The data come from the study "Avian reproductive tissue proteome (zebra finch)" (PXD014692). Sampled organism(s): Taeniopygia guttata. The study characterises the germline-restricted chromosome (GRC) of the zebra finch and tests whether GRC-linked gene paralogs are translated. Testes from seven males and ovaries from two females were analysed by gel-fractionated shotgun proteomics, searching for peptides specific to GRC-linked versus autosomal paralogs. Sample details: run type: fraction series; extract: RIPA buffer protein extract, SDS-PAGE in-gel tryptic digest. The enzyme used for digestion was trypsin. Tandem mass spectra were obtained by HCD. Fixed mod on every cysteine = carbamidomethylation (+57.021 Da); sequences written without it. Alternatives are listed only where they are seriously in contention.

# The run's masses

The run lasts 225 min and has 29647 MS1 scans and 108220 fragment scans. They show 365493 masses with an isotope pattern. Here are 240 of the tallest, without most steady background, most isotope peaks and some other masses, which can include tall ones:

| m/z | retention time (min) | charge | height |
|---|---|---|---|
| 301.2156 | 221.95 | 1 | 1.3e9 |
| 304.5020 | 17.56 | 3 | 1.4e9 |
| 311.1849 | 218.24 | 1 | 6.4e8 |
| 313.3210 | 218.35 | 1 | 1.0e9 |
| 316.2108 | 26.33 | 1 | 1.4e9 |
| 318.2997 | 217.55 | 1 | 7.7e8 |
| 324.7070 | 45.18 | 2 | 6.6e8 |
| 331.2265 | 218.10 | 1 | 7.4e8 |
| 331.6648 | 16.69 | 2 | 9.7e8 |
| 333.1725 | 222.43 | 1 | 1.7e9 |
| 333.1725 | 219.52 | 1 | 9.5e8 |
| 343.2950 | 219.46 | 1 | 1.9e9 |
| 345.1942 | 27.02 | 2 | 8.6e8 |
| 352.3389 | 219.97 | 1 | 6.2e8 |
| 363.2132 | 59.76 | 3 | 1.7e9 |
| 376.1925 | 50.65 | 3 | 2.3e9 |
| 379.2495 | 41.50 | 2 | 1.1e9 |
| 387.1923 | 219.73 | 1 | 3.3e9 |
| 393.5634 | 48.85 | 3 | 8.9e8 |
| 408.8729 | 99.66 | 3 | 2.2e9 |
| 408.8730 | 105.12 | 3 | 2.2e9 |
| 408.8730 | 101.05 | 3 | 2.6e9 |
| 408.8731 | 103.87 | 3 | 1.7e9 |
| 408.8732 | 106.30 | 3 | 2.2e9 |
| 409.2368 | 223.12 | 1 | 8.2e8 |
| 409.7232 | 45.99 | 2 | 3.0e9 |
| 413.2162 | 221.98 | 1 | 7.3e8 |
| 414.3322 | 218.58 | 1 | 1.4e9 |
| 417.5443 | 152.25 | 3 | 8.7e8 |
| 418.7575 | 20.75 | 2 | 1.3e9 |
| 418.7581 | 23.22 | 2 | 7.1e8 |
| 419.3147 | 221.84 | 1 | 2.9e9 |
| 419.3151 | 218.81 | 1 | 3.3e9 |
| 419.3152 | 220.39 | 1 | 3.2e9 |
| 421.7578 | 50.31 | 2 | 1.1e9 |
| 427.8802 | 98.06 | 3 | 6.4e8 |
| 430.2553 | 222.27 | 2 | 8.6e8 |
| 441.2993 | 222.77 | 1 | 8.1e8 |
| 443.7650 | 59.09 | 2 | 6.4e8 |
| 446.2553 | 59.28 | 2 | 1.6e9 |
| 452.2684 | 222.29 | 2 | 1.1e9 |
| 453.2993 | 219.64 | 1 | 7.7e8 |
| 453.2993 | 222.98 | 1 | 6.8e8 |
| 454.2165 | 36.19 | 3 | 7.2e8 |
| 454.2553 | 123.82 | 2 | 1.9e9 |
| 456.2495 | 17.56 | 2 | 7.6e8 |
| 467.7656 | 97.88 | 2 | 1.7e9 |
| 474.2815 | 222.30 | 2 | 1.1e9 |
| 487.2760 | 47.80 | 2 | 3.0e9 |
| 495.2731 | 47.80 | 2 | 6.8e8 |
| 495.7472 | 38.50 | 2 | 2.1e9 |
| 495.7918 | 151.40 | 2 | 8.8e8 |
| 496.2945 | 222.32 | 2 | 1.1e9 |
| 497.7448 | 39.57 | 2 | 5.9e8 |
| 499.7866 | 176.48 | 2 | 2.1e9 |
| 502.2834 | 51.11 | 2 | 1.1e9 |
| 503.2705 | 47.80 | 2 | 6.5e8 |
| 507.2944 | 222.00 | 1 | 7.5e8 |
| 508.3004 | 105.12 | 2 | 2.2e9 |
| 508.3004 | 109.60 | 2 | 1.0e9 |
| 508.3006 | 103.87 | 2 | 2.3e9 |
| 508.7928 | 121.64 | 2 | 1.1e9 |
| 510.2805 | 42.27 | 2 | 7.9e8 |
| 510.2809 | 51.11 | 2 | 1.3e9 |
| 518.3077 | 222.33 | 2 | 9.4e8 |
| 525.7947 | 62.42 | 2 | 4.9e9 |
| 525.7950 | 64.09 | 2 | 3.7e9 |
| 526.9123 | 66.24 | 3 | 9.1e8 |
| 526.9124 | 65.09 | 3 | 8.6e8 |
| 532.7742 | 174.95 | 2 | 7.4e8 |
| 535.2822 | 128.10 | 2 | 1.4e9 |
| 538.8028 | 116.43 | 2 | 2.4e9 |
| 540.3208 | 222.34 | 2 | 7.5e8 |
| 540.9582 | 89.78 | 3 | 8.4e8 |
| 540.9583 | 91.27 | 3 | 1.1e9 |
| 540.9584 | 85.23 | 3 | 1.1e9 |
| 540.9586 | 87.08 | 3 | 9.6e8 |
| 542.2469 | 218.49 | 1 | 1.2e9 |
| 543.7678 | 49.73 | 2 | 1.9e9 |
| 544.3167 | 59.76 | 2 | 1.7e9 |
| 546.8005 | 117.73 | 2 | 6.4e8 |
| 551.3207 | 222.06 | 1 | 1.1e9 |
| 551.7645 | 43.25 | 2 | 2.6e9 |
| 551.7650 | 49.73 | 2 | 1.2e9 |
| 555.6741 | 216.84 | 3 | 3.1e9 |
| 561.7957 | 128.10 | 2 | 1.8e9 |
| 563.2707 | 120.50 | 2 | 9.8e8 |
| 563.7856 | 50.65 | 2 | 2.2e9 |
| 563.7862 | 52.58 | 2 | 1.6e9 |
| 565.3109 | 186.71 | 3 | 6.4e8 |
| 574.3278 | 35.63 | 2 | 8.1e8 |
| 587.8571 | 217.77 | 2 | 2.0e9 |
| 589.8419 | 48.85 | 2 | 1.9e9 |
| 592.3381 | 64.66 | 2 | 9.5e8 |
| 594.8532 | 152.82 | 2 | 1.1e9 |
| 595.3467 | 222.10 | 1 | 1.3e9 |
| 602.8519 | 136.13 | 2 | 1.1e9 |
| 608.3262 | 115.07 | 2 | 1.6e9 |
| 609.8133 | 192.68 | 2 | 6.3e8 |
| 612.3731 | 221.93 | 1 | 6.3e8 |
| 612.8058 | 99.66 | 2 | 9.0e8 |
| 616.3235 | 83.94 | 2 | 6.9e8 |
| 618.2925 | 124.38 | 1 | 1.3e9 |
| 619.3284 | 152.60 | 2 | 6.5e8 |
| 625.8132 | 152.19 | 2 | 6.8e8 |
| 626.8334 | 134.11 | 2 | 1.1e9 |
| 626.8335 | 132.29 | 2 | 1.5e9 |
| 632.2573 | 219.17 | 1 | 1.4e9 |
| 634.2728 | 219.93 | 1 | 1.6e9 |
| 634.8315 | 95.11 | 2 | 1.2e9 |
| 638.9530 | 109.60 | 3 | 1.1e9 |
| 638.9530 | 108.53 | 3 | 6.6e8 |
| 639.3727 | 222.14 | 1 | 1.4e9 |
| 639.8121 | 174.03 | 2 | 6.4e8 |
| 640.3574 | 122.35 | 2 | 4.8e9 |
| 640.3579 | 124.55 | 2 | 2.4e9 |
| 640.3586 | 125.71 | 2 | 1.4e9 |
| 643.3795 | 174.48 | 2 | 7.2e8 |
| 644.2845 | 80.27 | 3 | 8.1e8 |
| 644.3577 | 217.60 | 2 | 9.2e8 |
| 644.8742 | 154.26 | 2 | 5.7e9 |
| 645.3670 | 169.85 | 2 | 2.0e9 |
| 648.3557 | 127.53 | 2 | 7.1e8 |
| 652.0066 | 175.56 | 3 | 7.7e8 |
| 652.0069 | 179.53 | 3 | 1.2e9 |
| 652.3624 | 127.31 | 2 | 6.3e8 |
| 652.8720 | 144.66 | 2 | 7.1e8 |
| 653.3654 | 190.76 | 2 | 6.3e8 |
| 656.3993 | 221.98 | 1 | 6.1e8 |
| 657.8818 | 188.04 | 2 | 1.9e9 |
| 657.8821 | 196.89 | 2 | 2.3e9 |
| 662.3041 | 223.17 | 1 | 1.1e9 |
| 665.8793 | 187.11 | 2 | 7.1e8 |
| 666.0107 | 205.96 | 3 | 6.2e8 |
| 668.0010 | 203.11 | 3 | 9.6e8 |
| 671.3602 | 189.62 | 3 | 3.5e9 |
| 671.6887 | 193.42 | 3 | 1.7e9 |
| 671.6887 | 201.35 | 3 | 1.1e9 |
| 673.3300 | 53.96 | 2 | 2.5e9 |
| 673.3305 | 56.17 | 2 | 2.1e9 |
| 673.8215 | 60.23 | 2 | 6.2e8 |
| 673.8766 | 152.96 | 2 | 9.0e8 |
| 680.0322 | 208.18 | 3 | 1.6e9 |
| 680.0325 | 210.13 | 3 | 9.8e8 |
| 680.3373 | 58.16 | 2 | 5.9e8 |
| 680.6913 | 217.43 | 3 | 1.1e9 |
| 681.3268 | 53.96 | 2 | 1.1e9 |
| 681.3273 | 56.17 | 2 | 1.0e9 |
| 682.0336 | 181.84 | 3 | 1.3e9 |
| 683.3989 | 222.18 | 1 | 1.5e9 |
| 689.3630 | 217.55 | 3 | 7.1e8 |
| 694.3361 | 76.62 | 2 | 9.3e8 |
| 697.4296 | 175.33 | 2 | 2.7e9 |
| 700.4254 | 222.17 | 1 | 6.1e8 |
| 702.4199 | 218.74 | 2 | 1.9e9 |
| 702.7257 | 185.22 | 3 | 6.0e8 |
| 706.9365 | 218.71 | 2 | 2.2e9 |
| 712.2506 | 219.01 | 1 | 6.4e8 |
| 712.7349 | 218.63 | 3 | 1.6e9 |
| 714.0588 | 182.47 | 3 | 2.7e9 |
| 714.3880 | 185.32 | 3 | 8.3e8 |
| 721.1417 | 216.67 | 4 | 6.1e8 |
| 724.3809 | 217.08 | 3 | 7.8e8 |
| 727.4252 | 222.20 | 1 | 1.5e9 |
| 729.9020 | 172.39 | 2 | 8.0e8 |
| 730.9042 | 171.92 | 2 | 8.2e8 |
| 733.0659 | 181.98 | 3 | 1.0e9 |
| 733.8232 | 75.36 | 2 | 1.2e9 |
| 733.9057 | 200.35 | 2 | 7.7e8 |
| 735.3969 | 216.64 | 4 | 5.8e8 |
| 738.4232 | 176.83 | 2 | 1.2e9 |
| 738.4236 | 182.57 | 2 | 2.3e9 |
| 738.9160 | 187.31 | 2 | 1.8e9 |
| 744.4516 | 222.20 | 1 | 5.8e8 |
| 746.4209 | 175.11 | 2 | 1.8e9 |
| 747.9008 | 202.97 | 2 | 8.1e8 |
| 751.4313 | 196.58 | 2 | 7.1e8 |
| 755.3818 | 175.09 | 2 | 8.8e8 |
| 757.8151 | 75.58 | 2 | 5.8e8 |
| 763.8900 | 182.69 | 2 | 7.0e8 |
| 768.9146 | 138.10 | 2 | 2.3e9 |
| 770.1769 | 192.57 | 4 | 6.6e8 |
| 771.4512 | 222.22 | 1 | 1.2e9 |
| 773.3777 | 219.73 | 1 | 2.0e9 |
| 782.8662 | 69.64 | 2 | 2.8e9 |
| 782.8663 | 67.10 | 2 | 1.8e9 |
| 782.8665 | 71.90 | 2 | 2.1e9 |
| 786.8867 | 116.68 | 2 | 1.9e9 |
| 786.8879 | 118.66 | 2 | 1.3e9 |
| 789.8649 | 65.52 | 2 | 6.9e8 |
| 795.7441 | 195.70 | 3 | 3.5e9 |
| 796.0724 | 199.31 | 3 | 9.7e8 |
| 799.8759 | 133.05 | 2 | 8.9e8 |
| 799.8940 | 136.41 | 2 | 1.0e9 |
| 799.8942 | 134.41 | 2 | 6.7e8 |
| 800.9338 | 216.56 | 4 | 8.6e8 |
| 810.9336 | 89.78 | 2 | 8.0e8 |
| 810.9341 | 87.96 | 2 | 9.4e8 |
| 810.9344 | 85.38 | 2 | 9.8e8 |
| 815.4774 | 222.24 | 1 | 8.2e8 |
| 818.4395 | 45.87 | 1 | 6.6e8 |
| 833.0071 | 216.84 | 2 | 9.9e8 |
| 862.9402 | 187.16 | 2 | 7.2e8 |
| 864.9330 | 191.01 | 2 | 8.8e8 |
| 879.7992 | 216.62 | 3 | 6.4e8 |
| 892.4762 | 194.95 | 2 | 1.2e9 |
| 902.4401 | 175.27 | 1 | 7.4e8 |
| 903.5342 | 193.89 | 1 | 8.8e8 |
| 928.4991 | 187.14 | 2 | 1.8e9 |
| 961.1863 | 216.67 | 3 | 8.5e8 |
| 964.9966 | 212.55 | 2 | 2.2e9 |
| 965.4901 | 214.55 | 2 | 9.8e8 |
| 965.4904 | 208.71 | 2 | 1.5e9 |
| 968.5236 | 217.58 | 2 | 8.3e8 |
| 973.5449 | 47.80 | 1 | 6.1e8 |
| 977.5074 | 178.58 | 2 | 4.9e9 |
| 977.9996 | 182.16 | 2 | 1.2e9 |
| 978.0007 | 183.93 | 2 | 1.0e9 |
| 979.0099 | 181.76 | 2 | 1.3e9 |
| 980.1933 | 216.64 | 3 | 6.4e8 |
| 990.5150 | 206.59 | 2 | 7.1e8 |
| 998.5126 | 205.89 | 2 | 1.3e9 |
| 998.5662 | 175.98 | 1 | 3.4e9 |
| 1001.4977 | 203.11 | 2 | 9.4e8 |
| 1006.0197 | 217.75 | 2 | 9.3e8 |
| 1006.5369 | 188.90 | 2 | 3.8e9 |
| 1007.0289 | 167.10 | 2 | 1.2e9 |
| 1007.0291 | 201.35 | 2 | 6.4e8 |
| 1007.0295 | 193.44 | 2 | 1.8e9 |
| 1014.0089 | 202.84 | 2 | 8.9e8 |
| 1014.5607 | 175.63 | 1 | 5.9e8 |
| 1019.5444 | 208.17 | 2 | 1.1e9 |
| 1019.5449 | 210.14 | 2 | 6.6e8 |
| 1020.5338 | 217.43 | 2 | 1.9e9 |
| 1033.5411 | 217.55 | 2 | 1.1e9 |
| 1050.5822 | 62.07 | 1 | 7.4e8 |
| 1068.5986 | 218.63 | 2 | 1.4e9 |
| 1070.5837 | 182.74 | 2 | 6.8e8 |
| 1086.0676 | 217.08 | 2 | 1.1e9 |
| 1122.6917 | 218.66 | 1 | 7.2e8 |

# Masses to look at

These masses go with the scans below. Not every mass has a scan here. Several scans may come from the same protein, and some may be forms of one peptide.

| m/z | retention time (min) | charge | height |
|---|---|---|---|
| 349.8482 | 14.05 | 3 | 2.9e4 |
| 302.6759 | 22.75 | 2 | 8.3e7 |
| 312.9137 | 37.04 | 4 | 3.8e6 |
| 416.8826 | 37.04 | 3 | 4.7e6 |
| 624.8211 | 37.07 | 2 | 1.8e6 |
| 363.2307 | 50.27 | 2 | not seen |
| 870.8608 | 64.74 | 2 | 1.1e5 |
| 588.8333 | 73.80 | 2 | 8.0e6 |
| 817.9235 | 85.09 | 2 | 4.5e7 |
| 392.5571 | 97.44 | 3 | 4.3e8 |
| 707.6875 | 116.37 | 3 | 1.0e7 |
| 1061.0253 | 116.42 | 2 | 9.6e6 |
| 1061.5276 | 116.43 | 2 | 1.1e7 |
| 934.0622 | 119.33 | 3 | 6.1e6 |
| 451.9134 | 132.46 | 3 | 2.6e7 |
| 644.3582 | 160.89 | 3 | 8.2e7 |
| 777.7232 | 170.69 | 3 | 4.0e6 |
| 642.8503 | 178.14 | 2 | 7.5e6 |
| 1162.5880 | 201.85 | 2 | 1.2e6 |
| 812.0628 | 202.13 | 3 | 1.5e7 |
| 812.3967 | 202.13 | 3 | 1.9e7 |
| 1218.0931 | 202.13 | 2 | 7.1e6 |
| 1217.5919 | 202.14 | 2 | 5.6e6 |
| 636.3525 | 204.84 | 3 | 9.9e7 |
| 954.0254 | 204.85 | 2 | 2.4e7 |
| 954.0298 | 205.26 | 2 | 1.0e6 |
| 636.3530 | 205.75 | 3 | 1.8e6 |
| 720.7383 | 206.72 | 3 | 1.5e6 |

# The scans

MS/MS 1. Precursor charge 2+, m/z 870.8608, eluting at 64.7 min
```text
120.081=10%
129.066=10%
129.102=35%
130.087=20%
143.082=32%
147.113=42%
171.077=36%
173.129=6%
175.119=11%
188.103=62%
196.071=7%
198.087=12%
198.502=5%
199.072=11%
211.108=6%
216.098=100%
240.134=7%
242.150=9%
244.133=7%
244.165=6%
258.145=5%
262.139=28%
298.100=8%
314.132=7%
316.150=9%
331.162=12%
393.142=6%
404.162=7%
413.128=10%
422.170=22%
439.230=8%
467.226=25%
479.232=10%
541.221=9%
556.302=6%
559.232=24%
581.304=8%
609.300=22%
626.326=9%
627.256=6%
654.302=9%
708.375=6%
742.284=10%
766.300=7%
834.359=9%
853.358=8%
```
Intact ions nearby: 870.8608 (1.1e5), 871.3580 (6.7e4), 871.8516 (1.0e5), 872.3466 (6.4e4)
Fragment annotation: no ion series assigned
Top hit: unknown

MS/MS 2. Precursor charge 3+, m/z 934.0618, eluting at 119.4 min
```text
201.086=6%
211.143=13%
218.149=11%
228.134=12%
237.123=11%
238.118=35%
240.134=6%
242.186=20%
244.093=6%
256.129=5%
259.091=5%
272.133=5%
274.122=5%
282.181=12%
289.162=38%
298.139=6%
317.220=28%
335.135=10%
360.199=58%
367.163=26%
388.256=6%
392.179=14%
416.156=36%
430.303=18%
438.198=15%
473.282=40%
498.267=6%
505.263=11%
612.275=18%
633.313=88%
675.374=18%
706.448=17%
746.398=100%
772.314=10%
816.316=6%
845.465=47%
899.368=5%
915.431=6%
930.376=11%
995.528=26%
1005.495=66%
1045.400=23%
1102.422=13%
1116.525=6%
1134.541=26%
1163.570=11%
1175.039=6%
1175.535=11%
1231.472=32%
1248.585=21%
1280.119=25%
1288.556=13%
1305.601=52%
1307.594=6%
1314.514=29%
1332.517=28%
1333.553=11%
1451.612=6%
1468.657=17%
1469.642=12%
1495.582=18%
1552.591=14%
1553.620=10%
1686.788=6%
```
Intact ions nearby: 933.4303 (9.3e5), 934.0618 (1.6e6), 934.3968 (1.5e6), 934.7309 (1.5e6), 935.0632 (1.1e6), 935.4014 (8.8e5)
Fragment annotation:
ion	m/z
y2 +NR	289.162
y3 +A	360.199
y4 +L	473.282
y5 +C	633.313
y6 +L	746.398
y7 +V	845.465
y8 +C	1005.495
y9 +E	1134.541
y10 +N	1248.585
y11 +G	1305.601
y12 +Y	1468.657
b3 +DYH	416.156
b5 +PV	612.275
b6 +C	772.314
b8 +GT	930.376
b9 +D	1045.400
b10 +G	1102.422
b11 +E	1231.472
b12 +T	1332.517
b13 +Y	1495.582
b14 +G	1552.591
y2-NH3	272.133
y9-H2O	1116.525
b12-H2O	1314.514
int NE	244.093
int LC	274.122
int YGN	335.135
Top hit: DYHPVCGTDGETYGNECVLCLANR, probability 99%
From: Serine peptidase inhibitor Kazal type 2 (SPINK2, H0Z310)

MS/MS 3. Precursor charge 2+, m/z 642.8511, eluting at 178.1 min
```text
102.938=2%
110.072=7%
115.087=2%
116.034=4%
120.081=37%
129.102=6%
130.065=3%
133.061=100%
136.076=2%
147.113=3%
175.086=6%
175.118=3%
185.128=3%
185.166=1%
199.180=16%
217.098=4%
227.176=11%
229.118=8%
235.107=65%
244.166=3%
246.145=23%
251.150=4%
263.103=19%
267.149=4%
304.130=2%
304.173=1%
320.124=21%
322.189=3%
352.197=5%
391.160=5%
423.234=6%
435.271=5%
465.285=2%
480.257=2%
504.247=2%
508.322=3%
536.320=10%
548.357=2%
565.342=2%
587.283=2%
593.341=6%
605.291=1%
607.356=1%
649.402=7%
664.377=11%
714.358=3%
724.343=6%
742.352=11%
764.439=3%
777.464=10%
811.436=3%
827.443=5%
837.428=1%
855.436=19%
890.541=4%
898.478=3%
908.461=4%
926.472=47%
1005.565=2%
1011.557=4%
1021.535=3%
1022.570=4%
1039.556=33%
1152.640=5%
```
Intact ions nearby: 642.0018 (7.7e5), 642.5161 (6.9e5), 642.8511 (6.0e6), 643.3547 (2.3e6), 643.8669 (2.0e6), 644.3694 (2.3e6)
Fragment annotation:
ion	m/z
y1 +N	133.061
y2 +I	246.145
b2 +DF	263.103
b3 +G	320.124
b4 +A	391.160
b5 +L	504.247
b6 +T	605.291
b7 +H	742.352
b8 +L	855.436
b9 +A	926.472
b10 +L	1039.556
b11 +I	1152.640
y1-NH3	116.034
y2-NH3	229.118
y10-NH3	1005.565
b6-H2O	587.283
b7-H2O	724.343
b8-H2O	837.428
b9-H2O	908.461
a2	235.107
a7	714.358
a8	827.443
a9	898.478
a10	1011.557
int AL	185.128
int LI-CO	199.180
int LI	227.176
int HL	251.150
int HLA	322.189
int LTH	352.197
int ALTH	423.234
int HLAL	435.271
int LTHL	465.285
imm H	110.072
imm F	120.081
Top hit: DFGALTHLALIN, probability 99%
From: Serpin family I member 1 (SERPINI1, H0ZLE4)

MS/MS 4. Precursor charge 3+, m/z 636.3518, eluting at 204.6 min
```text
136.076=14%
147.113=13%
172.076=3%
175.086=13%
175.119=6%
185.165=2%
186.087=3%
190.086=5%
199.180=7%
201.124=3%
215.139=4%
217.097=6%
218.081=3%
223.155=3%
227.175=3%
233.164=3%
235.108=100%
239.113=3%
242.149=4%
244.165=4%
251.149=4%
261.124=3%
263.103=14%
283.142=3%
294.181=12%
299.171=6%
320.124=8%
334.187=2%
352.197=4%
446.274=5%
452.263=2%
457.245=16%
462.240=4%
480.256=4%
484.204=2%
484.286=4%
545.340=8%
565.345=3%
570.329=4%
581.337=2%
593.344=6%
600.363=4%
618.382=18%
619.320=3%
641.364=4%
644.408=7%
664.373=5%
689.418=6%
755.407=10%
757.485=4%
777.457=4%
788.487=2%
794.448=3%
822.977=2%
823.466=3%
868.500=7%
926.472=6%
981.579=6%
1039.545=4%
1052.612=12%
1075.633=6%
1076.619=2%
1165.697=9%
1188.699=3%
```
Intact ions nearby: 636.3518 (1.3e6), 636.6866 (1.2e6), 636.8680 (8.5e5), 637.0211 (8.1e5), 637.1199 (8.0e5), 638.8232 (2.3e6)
Against scan 3, this peptide measures about 622.35 Da heavier. Shared peaks include scan 3's b2, b3 and b9. Shifted by that mass: scan 3's y1 to 755.407 (y6 here), y2 to 868.500 (y7 here).
Fragment annotation:
ion	m/z
y1 +K	147.113
y2 +F	294.181
y3 +Y	457.245
y4 +I	570.329
y5 +A	641.364
y6 +N	755.407
y7 +I	868.500
y8 +L	981.579
y9 +A	1052.612
y10 +L	1165.697
y15(2+)	822.977
b2 +DF	263.103
b3 +G	320.124
b9	926.472
a2	235.108
int NA	186.087
int LI-CO	199.180
int LT	215.139
int HL-CO	223.155
int LI	227.175
int TH	239.113
int GAL	242.149
int HL	251.149
int INA	299.171
int LTH-H2O	334.187
int LTH	352.197
imm Y	136.076
Top hit: DFGALTHLALINAIYFK, probability 99%
From: Serpin family I member 1 (SERPINI1, H0ZLE4)
Likely also present: LRVDPVNFKLLGQCFLVVVATR/4 at m/z 636.87, with y1 175.119, y4 446.274, b4 484.286, y5 545.340, b5 581.337, y6 644.408, b7 794.448

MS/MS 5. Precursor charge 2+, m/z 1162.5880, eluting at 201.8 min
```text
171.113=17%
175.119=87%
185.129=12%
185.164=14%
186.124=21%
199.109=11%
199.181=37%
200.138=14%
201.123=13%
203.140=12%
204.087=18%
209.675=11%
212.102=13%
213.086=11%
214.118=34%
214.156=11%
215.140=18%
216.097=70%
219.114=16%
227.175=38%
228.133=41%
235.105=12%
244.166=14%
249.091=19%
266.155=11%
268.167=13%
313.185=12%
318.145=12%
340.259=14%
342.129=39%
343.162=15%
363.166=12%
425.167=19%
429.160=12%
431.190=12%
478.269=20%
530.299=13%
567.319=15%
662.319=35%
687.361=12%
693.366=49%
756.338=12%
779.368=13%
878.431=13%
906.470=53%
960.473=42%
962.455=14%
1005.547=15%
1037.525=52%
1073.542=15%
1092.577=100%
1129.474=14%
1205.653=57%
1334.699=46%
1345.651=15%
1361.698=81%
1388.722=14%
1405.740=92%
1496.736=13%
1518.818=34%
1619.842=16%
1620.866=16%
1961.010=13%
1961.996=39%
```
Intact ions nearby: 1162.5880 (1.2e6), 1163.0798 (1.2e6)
Fragment annotation:
ion	m/z
y1 +R	175.119
y4 +NQL	530.299
y5 +Y	693.366
y7 +NV	906.470
y8 +V	1005.547
y9 +S	1092.577
y10 +L	1205.653
y11 +E	1334.699
y12 +A	1405.740
y13 +I	1518.818
y17	1961.010
b2 +TN	216.097
b3 +F	363.166
y12-NH3	1388.722
int VNV	313.185
int PDE	342.129
Top hit: TNFPDETIAELSVNVYNQLR at M+1, probability 99%
From: Serpin family I member 1 (SERPINI1, H0ZLE4)

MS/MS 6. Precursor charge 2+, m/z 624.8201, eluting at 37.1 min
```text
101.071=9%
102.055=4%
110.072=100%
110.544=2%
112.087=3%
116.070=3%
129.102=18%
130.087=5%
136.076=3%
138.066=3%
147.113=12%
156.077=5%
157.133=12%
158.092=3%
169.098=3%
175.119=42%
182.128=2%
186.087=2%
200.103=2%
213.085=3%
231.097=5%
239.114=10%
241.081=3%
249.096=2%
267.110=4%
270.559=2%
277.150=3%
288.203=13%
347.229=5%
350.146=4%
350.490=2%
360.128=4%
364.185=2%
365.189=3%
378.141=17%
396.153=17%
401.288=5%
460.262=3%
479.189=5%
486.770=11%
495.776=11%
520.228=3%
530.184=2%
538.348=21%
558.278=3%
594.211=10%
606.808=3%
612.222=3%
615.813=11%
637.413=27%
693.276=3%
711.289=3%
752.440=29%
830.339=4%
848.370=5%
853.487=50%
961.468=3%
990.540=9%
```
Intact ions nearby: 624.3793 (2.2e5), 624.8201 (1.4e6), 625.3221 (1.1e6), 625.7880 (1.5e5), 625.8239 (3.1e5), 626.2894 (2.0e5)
Fragment annotation:
ion	m/z
y1 +R	175.119
y2 +L	288.203
y3 +I	401.288
y4 +H	538.348
y5 +V	637.413
y6 +D	752.440
y7 +T	853.487
y8 +H	990.540
y8(2+)	495.776
b3 +EEH	396.153
b5 +TD	612.222
b6 +V	711.289
y1-NH3	158.092
y8-H2O(2+)	486.770
b2-H2O	241.081
b3-H2O	378.141
b4-H2O	479.189
b5-H2O	594.211
b6-H2O	693.276
b7-H2O	830.339
a1	102.055
a2	231.097
precursor-H2O(2+)	615.813
int HT	239.114
int EH-H2O	249.096
int EH	267.110
imm H	110.072
imm R-NH3	112.087
Top hit: EEHTDVHILR, probability 99%
From: Serine peptidase inhibitor Kazal type 2 (SPINK2, H0Z310)

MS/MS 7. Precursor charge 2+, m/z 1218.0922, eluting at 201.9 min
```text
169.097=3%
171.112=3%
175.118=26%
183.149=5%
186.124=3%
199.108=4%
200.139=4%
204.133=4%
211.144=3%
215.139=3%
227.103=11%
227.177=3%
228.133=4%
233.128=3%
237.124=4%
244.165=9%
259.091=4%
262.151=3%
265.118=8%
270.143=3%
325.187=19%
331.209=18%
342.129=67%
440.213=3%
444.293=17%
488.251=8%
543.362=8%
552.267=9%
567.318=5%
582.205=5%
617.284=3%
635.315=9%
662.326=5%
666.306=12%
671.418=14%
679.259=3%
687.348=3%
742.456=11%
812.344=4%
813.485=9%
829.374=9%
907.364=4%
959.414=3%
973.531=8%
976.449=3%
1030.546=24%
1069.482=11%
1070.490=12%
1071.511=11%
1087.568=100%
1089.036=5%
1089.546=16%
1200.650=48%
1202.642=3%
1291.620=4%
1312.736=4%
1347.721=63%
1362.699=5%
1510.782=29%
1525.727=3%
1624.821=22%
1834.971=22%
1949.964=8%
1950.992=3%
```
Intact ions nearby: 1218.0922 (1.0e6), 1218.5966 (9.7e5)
Fragment annotation:
ion	m/z
y1 +R	175.118
y3 +GV	331.209
y4 +L	444.293
y5 +V	543.362
y7 +GA	671.418
y8 +A	742.456
y9 +A	813.485
y10 +C	973.531
y11 +G	1030.546
y12 +G	1087.568
y13 +I	1200.650
y14 +F	1347.721
y15 +Y	1510.782
y16 +N	1624.821
y18 +PL	1834.971
b2 +EE	259.091
b5-H2O	582.205
b6-H2O	679.259
b8-NH3	907.364
int IG	171.112
int PL-CO	183.149
int EP-CO	199.108
int LN-CO	200.139
int PL	211.144
int EP	227.103
int LN	228.133
int PLN	325.187
int PED	342.129
int DPLN	440.213
int PLNY	488.251
int PEDPL	552.267
int PLNYF	635.315
int PEDPLN	666.306
Top hit: EEPEDPLNYFIGGCAAGAVLGVR at M+1, probability 99%
From: NADH dehydrogenase [ubiquinone] 1 alpha subcomplex subunit 11 (NDUFA11, B5G3M2)

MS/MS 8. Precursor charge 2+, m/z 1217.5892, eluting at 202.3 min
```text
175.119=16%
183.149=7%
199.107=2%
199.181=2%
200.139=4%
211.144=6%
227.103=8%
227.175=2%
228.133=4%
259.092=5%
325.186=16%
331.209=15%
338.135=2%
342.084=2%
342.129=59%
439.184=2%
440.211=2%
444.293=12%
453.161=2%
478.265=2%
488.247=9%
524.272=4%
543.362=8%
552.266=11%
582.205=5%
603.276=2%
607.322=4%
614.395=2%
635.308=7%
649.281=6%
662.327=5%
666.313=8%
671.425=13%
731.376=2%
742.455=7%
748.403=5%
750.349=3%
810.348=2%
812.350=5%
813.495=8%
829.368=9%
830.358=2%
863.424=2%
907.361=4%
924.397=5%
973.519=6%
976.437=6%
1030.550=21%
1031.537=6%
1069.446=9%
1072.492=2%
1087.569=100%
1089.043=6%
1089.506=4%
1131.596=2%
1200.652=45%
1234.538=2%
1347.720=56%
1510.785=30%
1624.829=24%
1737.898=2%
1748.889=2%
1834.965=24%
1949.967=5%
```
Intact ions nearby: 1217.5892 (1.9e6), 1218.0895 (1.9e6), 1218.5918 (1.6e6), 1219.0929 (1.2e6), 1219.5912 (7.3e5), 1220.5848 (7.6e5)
Fragment annotation:
ion	m/z
y1 +R	175.119
y3 +GV	331.209
y4 +L	444.293
y5 +V	543.362
y6 +A	614.395
y7 +G	671.425
y8 +A	742.455
y9 +A	813.495
y10 +C	973.519
y11 +G	1030.550
y12 +G	1087.569
y13 +I	1200.652
y14 +F	1347.720
y15 +Y	1510.785
y16 +N	1624.829
y17 +L	1737.898
y18 +P	1834.965
b2 +EE	259.092
b7	810.348
b8 +N	924.397
b10 +YF	1234.538
b3-H2O	338.135
b5-H2O	582.205
b8-NH3	907.361
b9-H2O	1069.446
int PL-CO	183.149
int EP-CO	199.107
int LN-CO	200.139
int PL	211.144
int EP	227.103
int LN	228.133
int PLN	325.186
int PED	342.129
int PEDP	439.184
int DPLN	440.211
int PEDPL	552.266
int PEDPLN	666.313
int PLNYFI	748.403
Top hit: EEPEDPLNYFIGGCAAGAVLGVR, probability 99%
From: NADH dehydrogenase [ubiquinone] 1 alpha subcomplex subunit 11 (NDUFA11, B5G3M2)

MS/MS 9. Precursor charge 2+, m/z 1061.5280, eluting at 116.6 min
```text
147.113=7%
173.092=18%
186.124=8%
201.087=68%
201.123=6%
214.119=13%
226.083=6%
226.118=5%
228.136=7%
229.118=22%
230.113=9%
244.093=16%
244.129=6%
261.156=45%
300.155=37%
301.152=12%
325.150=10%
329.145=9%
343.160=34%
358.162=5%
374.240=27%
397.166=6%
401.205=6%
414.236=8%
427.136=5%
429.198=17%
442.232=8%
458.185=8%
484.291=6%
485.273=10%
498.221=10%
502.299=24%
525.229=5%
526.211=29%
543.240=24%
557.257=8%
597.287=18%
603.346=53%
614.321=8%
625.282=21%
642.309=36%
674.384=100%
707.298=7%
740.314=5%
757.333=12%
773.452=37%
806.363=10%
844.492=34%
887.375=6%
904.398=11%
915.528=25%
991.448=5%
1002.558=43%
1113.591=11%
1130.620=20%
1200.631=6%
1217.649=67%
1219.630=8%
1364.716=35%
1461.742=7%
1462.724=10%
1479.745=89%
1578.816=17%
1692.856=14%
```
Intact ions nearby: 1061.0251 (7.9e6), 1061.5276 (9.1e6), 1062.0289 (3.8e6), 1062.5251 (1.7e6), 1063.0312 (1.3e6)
Fragment annotation:
ion	m/z
y1 +K	147.113
y2 +N	261.156
y3 +I	374.240
y4 +Q	502.299
y5 +T	603.346
y6 +A	674.384
y7 +V	773.452
y8 +A	844.492
y9 +A	915.528
y10 +S	1002.558
y11 +Q	1130.620
y12 +S	1217.649
y13 +F	1364.716
y14 +D	1479.745
y15 +V	1578.816
y16 +N	1692.856
b2 +AE	201.087
b3 +V	300.155
b4 +E	429.198
b5 +N	543.240
b6 +V	642.309
b7 +D	757.333
b8 +F	904.398
y2-NH3	244.129
y4-H2O	484.291
y4-NH3	485.273
y11-NH3	1113.591
y12-NH3	1200.631
y14-H2O	1461.742
y14-NH3	1462.724
b5-H2O	525.229
b5-NH3	526.211
b6-NH3	625.282
b7-NH3	740.314
b8-NH3	887.375
a2	173.092
a4	401.205
int NV-CO	186.124
int EV-CO	201.123
int NV	214.119
int EN-H2O	226.083
int IN	228.136
int EV	229.118
int TQ	230.113
int EN	244.093
int ATQ	301.152
int VEN-H2O	325.150
int NVD	329.145
int VEN	343.160
int EVE	358.162
int ATQI	414.236
int VENV	442.232
int ENVD	458.185
Top hit: AEVENVDFSQSAAVATQINK at M+1, probability 99%
From: Serpin family I member 1 (SERPINI1, H0ZLE4)

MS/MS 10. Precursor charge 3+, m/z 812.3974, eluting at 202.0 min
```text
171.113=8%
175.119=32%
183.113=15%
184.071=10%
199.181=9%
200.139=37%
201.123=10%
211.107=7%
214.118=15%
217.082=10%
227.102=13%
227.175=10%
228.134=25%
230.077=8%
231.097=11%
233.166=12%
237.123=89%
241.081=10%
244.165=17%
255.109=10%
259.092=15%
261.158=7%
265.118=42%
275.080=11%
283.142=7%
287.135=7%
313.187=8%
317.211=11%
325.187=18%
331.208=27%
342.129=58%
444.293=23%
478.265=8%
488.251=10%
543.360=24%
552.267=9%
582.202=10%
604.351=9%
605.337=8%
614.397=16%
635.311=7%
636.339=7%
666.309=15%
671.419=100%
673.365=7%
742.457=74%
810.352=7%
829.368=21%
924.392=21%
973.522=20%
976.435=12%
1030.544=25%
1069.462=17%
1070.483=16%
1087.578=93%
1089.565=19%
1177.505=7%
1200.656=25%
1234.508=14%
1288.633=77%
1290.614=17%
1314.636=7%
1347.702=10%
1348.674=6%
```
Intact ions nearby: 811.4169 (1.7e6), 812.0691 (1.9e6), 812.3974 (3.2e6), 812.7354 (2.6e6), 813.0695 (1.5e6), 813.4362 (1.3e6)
Fragment annotation:
ion	m/z
y1 +R	175.119
y3 +GV	331.208
y4 +L	444.293
y5 +V	543.360
y6 +A	614.397
y7 +G	671.419
y8 +A	742.457
y10 +CA	973.522
y11 +G	1030.544
y13 +IG	1200.656
b2 +EE	259.092
b7	810.352
b8 +N	924.392
b2-H2O	241.081
b5-H2O	582.202
a2	231.097
int IG	171.113
int LN-CO	200.139
int EP	227.102
int LN	228.134
int FI-CO	233.166
int FI	261.158
int GGC	275.080
int PLN	325.187
int PED	342.129
int PLNY	488.251
int PEDPL	552.267
int PEDPLN	666.309
Top hit: EEPEDPLNYFIGGCAAGAVLGVR at M+1, probability 99%
From: NADH dehydrogenase [ubiquinone] 1 alpha subcomplex subunit 11 (NDUFA11, B5G3M2)

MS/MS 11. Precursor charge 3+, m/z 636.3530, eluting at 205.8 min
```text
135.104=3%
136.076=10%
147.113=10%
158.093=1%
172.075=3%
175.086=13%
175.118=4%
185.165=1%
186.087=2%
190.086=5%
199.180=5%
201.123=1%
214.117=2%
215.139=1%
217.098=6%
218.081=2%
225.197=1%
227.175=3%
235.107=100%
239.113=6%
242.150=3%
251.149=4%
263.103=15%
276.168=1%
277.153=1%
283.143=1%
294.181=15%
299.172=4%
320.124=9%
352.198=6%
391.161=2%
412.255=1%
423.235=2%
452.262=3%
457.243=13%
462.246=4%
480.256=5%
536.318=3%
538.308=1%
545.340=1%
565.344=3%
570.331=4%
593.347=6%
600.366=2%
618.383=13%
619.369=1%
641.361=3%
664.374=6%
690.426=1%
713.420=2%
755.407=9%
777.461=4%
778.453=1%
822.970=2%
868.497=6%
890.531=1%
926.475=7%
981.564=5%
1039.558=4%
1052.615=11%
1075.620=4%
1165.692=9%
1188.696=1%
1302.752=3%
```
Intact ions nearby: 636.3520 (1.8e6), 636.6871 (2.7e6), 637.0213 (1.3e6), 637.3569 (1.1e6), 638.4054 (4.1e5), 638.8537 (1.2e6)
The same precursor as scan 4. The peaks in common include that scan's y4, y5, y6, y7, y8, y9, y10 and y15(2+).
Fragment annotation:
ion	m/z
y1 +K	147.113
y2 +F	294.181
y3 +Y	457.243
y4 +I	570.331
y5 +A	641.361
y6 +N	755.407
y7 +I	868.497
y8 +L	981.564
y9 +A	1052.615
y10 +L	1165.692
y11 +H	1302.752
y15(2+)	822.970
b2 +DF	263.103
b3 +G	320.124
b4 +A	391.161
b9	926.475
b10 +L	1039.558
y2-H2O	276.168
y2-NH3	277.153
a2	235.107
int NA-CO	158.093
int NA	186.087
int LI-CO	199.180
int LT	215.139
int LI	227.175
int TH	239.113
int GAL	242.150
int HL	251.149
int INA	299.172
int LTH	352.198
int ALIN	412.255
int ALTH	423.235
imm Y	136.076
Top hit: DFGALTHLALINAIYFK, probability 99%
From: Serpin family I member 1 (SERPINI1, H0ZLE4)

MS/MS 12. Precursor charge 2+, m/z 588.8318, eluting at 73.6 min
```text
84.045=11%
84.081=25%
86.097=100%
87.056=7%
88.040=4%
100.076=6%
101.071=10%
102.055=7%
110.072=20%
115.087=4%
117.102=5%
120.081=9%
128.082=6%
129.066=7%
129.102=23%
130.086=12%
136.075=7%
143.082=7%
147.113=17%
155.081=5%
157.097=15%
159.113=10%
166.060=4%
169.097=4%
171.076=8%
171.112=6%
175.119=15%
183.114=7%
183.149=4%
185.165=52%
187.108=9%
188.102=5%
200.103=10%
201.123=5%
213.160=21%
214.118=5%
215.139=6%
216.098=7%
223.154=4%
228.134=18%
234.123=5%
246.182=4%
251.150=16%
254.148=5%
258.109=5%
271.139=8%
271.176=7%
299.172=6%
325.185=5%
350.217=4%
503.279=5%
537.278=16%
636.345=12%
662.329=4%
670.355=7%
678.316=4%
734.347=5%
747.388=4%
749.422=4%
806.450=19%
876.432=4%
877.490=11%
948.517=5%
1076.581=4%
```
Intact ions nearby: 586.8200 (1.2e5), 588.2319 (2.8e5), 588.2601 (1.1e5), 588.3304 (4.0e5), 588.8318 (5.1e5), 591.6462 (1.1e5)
Fragment annotation:
ion	m/z
y1 +R	175.119
y5	537.278
y6 +V	636.345
y8 +GL	806.450
y9 +A	877.490
y10 +A	948.517
y12 +GA	1076.581
b2 +VG	157.097
b3 +A	228.134
b4 +A	299.172
a2	129.102
a4	271.176
int GAA	200.103
int AAA	214.118
int GAAA	271.139
imm L/I	86.097
imm Y	136.075
Top hit: VGAAAGLVGAAYR at M+1, probability 99%
From: NADH dehydrogenase [ubiquinone] 1 alpha subcomplex subunit 11 (NDUFA11, B5G3M2)

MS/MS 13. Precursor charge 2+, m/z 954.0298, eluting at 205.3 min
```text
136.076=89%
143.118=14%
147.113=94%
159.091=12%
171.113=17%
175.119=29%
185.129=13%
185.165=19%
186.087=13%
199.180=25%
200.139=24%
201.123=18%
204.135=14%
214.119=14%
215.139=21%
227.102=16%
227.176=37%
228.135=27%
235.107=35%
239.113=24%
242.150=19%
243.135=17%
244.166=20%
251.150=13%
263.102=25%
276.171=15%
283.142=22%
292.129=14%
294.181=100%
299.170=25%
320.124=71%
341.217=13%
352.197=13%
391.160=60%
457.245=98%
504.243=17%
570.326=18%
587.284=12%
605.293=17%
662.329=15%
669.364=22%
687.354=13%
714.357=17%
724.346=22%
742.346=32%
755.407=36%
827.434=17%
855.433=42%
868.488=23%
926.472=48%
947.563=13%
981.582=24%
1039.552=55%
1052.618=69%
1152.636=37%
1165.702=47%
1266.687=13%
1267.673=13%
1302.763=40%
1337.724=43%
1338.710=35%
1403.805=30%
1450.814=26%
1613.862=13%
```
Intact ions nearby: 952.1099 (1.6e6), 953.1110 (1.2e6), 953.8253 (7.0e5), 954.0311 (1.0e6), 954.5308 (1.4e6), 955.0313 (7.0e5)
Same neutral mass as scan 11, in a different charge state and at about the same time. The peaks in common include scan 11's y3, y4, y6, y7, y8, y9, y10 and y11.
Fragment annotation:
ion	m/z
y1 +K	147.113
y2 +F	294.181
y3 +Y	457.245
y4 +I	570.326
y6 +NA	755.407
y7 +I	868.488
y8 +L	981.582
y9 +A	1052.618
y10 +L	1165.702
y11 +H	1302.763
y12 +T	1403.805
b2 +DF	263.102
b3 +G	320.124
b4 +A	391.160
b5 +L	504.243
b6 +T	605.293
b7 +H	742.346
b8 +L	855.433
b9 +A	926.472
b10 +L	1039.552
b11 +I	1152.636
b12 +N	1266.687
b13 +A	1337.724
b13(2+)	669.364
b14 +I	1450.814
b15 +Y	1613.862
y2-H2O	276.171
b6-H2O	587.284
b7-H2O	724.346
a2	235.107
a3	292.129
a7	714.357
int AL	185.129
int NA	186.087
int LI-CO	199.180
int IN-CO	200.139
int LT	215.139
int LI	227.176
int IN	228.135
int TH	239.113
int GAL	242.150
int HL	251.150
int INA	299.170
int LIN	341.217
int LTH	352.197
imm Y	136.076
Top hit: DFGALTHLALINAIYFK, probability 99%
From: Serpin family I member 1 (SERPINI1, H0ZLE4)

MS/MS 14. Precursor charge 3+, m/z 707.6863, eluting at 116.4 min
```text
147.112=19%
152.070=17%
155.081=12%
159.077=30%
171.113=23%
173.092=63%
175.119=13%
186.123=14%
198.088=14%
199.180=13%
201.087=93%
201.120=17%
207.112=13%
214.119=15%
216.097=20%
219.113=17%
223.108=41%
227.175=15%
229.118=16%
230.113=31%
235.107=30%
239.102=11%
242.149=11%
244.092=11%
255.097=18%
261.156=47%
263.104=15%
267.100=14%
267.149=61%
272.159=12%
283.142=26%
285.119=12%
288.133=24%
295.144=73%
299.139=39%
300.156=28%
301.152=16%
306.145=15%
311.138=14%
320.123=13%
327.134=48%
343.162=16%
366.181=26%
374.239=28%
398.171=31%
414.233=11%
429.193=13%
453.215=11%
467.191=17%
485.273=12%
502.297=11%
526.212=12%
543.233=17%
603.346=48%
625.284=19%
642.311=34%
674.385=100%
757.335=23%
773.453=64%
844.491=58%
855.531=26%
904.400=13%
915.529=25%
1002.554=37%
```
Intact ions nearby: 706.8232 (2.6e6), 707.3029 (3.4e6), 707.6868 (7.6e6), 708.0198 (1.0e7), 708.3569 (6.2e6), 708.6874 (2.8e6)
Fragment annotation:
ion	m/z
y1 +K	147.112
y2 +N	261.156
y3 +I	374.239
y4 +Q	502.297
y5 +T	603.346
y6 +A	674.385
y7 +V	773.453
y8 +A	844.491
y9 +A	915.529
y10 +S	1002.554
b2 +AE	201.087
b3 +V	300.156
b4 +E	429.193
b5 +N	543.233
b6 +V	642.311
b7 +D	757.335
b8 +F	904.400
y4-NH3	485.273
y8-NH3(2+)	414.233
b5-NH3	526.212
b6-NH3	625.284
a2	173.092
a3	272.159
int SA	159.077
int AV	171.113
int NV-CO	186.123
int SQ-H2O	198.088
int FS-CO	207.112
int NV	214.119
int SQ	216.097
int EV	229.118
int TQ	230.113
int FS	235.107
int QI	242.149
int EN	244.092
int DF	263.104
int ATQ-H2O	283.142
int ATQ	301.152
int VEN	343.162
Top hit: AEVENVDFSQSAAVATQINK, probability 99%
From: Serpin family I member 1 (SERPINI1, H0ZLE4)

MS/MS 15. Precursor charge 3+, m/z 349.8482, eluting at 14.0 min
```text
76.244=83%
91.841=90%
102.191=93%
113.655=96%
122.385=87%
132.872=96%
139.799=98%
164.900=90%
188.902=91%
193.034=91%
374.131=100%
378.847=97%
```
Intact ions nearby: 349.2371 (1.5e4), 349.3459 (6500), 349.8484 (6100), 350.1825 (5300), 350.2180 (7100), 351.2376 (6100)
Fragment annotation:
ion	m/z
b5	374.131
Top hit: GGGDSQKRSR, probability 60%; else none of these, probability 40%
From: non-specific serine/threonine protein kinase (SPEG, H0Z6U6), if the peptide is right

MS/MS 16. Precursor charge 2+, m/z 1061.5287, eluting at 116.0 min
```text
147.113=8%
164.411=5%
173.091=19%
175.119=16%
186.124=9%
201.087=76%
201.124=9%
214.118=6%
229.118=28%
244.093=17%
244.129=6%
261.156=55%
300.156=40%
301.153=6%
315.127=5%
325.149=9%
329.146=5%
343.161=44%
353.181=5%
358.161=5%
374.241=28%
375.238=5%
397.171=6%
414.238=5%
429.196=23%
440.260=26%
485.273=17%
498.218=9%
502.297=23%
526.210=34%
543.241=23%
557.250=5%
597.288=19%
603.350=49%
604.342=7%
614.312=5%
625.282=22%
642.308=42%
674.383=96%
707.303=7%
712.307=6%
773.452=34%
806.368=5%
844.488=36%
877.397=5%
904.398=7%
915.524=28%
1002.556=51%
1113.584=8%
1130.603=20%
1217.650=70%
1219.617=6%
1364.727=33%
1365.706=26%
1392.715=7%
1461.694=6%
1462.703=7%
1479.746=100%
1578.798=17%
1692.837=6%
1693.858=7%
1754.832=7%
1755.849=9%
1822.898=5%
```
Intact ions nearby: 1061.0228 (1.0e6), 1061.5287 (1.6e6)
Fragment annotation:
ion	m/z
y1 +K	147.113
y2 +N	261.156
y3 +I	374.241
y4 +Q	502.297
y5 +T	603.350
y6 +A	674.383
y7 +V	773.452
y8 +A	844.488
y9 +A	915.524
y10 +S	1002.556
y11 +Q	1130.603
y12 +S	1217.650
y13 +F	1364.727
y14 +D	1479.746
y15 +V	1578.798
y16 +N	1692.837
b2 +AE	201.087
b3 +V	300.156
b4 +E	429.196
b5 +N	543.241
b6 +V	642.308
b8 +DF	904.398
y2-NH3	244.129
y4-NH3	485.273
y11-NH3	1113.584
y14-NH3	1462.703
b5-NH3	526.210
b6-NH3	625.282
a2	173.091
a6	614.312
int NV-CO	186.124
int EV-CO	201.124
int NV	214.118
int EV	229.118
int EN	244.093
int ATQ	301.153
int VEN-H2O	325.149
int NVD	329.146
int VEN	343.161
int EVE	358.161
Top hit: AEVENVDFSQSAAVATQINK at M+1, probability 99%
From: Serpin family I member 1 (SERPINI1, H0ZLE4)

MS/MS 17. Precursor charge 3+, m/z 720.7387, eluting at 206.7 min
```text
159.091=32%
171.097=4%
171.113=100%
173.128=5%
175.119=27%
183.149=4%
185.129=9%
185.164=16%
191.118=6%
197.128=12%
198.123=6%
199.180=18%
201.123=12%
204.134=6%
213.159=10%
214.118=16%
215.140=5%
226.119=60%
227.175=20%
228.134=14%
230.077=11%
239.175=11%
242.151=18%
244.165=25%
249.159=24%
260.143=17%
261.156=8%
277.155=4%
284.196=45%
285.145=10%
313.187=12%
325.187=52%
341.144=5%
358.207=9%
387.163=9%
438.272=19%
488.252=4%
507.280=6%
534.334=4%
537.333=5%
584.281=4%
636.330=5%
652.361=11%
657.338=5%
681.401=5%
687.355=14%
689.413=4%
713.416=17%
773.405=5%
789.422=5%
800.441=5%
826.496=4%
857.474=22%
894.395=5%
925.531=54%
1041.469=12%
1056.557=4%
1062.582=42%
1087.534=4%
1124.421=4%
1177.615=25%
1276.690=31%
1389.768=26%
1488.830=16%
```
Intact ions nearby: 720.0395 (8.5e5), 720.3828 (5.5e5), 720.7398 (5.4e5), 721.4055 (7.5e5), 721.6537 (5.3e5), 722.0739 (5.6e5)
Fragment annotation:
ion	m/z
y1 +R	175.119
y4 +FLV	534.334
y5 +F	681.401
y7 +PF	925.531
y8 +H	1062.582
y9 +D	1177.615
y10 +V	1276.690
y11 +I	1389.768
y12 +V	1488.830
y14(2+) +PQ	857.474
b2 +AV	171.113
b3 +L	284.196
y13-NH3(2+)	800.441
int PQV	325.187
int PQVI	438.272
int YPQV	488.252
int PQVIVD	652.361
Top hit: AVLYPQVIVDHPFFFLVR, probability 99%
From: Serpin family I member 1 (SERPINI1, H0ZLE4)

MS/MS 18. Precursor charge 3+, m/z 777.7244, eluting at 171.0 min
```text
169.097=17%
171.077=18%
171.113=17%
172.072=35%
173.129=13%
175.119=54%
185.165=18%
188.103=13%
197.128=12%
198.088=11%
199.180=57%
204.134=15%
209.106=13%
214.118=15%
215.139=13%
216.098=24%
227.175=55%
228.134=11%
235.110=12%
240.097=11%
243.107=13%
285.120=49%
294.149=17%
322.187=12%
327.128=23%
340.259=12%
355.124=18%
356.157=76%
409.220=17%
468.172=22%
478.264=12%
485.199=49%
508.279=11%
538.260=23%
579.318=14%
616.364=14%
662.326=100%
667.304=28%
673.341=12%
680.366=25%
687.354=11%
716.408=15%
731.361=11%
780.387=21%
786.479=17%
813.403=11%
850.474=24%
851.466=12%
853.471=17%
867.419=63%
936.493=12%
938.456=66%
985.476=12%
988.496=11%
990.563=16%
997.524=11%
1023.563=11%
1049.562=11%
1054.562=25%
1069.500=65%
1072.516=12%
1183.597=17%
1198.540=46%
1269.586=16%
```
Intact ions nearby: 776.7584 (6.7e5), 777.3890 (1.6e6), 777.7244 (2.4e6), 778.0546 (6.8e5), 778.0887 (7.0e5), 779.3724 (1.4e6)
Fragment annotation:
ion	m/z
y2 +M(ox)K	294.149
y4 +TL	508.279
y5 +A	579.318
y6 +T	680.366
y8 +GI	850.474
y9 +F	997.524
y10 +G	1054.562
y18(2+)	936.493
b2 +AH	209.106
b6	673.341
b13(2+)	667.304
y6-CH4SO	616.364
y8-CH4SO	786.479
y10-CH4SO	990.563
b8-H2O	813.403
b10-H2O	985.476
b17-H2O(2+)	867.419
Top hit: AHSYLTGTTACLGFGITATLM(ox)K at M+1, probability 90%
From: NADH dehydrogenase [ubiquinone] 1 alpha subcomplex subunit 11 (NDUFA11, B5G3M2)

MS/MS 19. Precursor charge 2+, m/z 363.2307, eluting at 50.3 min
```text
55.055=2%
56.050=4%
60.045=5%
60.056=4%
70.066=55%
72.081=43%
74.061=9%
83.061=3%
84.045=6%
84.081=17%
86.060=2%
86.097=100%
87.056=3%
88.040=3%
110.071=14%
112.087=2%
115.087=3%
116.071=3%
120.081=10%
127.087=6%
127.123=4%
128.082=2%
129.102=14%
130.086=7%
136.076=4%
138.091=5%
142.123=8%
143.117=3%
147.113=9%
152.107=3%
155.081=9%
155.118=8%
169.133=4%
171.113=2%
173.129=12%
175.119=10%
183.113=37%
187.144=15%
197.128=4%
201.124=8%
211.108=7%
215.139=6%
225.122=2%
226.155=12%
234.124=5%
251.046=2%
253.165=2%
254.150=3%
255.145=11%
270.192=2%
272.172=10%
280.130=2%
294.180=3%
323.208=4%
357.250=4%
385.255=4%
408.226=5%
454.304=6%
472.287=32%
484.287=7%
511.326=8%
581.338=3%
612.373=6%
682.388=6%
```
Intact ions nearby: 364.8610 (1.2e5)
Fragment annotation:
ion	m/z
y3 +PKL	357.250
y4 +P	454.304
y5 +G	511.326
y6 +T	612.373
b2 +LT	215.139
b2-H2O	197.128
b3-H2O	254.150
a2	187.144
int PPK	323.208
imm P	70.066
imm T	74.061
imm K-NH3	84.081
imm L/I	86.097
Top hit: LTGPPKL, probability 45%; else TLIGPPK, probability 15%; else none of these, probability 40%
More than one sequence is compatible with the scan.
From: NADH dehydrogenase [ubiquinone] 1 alpha subcomplex subunit 11 (NDUFA11, B5G3M2), if the peptide is right

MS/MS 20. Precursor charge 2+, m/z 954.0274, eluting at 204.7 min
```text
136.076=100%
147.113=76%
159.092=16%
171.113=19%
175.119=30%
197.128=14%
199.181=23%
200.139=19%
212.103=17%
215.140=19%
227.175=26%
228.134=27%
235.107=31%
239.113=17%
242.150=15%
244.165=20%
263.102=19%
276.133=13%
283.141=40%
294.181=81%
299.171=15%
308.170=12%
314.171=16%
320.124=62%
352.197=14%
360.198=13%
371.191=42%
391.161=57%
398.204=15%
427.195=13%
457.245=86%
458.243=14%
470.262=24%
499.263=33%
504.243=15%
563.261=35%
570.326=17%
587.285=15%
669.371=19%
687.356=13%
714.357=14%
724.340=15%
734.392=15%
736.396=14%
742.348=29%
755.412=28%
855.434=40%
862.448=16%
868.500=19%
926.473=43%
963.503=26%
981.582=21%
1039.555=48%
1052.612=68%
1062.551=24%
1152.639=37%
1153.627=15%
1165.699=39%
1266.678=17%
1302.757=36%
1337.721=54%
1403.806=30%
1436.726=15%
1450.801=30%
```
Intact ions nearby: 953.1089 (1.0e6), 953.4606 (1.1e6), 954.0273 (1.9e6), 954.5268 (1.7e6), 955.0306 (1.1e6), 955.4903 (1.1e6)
Same neutral mass as scan 11, at another charge. Shared peaks include that scan's y3, y4, y6, y7, y8, y9, y10 and y11.
Fragment annotation:
ion	m/z
y1 +K	147.113
y2 +F	294.181
y3 +Y	457.245
y4 +I	570.326
y6 +NA	755.412
y7 +I	868.500
y8 +L	981.582
y9 +A	1052.612
y10 +L	1165.699
y11 +H	1302.757
y12 +T	1403.806
b2 +DF	263.102
b3 +G	320.124
b4 +A	391.161
b5 +L	504.243
b7 +TH	742.348
b8 +L	855.434
b9 +A	926.473
b10 +L	1039.555
b11 +I	1152.639
b12 +N	1266.678
b13 +A	1337.721
b13(2+)	669.371
b14 +I	1450.801
b6-H2O	587.285
b7-H2O	724.340
a2	235.107
a7	714.357
int LT-H2O	197.128
int LI-CO	199.181
int IN-CO	200.139
int LT	215.140
int LI	227.175
int IN	228.134
int TH	239.113
int GAL	242.150
int FGA	276.133
int INA	299.171
int LTH	352.197
imm Y	136.076
Top hit: DFGALTHLALINAIYFK, probability 99%
From: Serpin family I member 1 (SERPINI1, H0ZLE4)

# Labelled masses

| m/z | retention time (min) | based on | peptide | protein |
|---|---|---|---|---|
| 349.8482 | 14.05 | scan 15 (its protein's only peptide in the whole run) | GGGDSQKRSR (uncertain) | SPEG, if the peptide is right (rests on one peptide) |
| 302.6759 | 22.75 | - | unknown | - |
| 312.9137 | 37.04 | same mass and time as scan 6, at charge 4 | EEHTDVHILR | SPINK2 |
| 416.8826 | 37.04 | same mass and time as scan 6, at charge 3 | EEHTDVHILR | SPINK2 |
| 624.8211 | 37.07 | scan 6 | EEHTDVHILR | SPINK2 |
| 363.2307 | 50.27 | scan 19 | LTGPPKL (only a guess) | NDUFA11, if the peptide is right |
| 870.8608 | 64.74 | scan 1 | unknown | - |
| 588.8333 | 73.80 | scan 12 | VGAAAGLVGAAYR at M+1 | NDUFA11 |
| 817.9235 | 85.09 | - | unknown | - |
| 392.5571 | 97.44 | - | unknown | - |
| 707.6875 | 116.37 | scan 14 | AEVENVDFSQSAAVATQINK | SERPINI1 |
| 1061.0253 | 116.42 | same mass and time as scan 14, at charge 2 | AEVENVDFSQSAAVATQINK | SERPINI1 |
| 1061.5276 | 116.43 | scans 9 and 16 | AEVENVDFSQSAAVATQINK at M+1 | SERPINI1 |
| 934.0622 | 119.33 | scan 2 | DYHPVCGTDGETYGNECVLCLANR | SPINK2 |
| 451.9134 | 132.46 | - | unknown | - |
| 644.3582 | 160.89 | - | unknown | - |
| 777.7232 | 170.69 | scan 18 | AHSYLTGTTACLGFGITATLM(ox)K at M+1 | NDUFA11 |
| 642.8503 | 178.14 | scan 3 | DFGALTHLALIN | SERPINI1 |
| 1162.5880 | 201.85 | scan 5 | TNFPDETIAELSVNVYNQLR at M+1 | SERPINI1 |
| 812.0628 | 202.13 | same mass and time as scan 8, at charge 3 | EEPEDPLNYFIGGCAAGAVLGVR | NDUFA11 |
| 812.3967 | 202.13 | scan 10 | EEPEDPLNYFIGGCAAGAVLGVR at M+1 | NDUFA11 |
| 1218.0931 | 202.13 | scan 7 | EEPEDPLNYFIGGCAAGAVLGVR at M+1 | NDUFA11 |
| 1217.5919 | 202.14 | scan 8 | EEPEDPLNYFIGGCAAGAVLGVR | NDUFA11 |
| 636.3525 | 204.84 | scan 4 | DFGALTHLALINAIYFK | SERPINI1 |
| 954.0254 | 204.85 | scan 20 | DFGALTHLALINAIYFK | SERPINI1 |
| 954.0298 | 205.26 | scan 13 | DFGALTHLALINAIYFK | SERPINI1 |
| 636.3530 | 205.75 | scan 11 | DFGALTHLALINAIYFK | SERPINI1 |
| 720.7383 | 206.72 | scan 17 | AVLYPQVIVDHPFFFLVR | SERPINI1 |

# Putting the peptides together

- Scans 2 and 6: 2 peptides of Serine peptidase inhibitor Kazal type 2 (SPINK2, H0Z310). These scans cover residues 44-77 of its 81 residues.
- Scans 3, 4, 5, 9, 11, 13, 14, 16, 17 and 20: 5 peptides of Serpin family I member 1 (SERPINI1, H0ZLE4). These scans cover residues 37-56, 152-171, 189-205 and 382-399 of its 428 residues.
- Scans 7, 8, 10, 12 and 18: 3 peptides of NADH dehydrogenase [ubiquinone] 1 alpha subcomplex subunit 11 (NDUFA11, B5G3M2). These scans cover residues 23-35 and 77-121 of its 136 residues. Scan 19 may belong here too.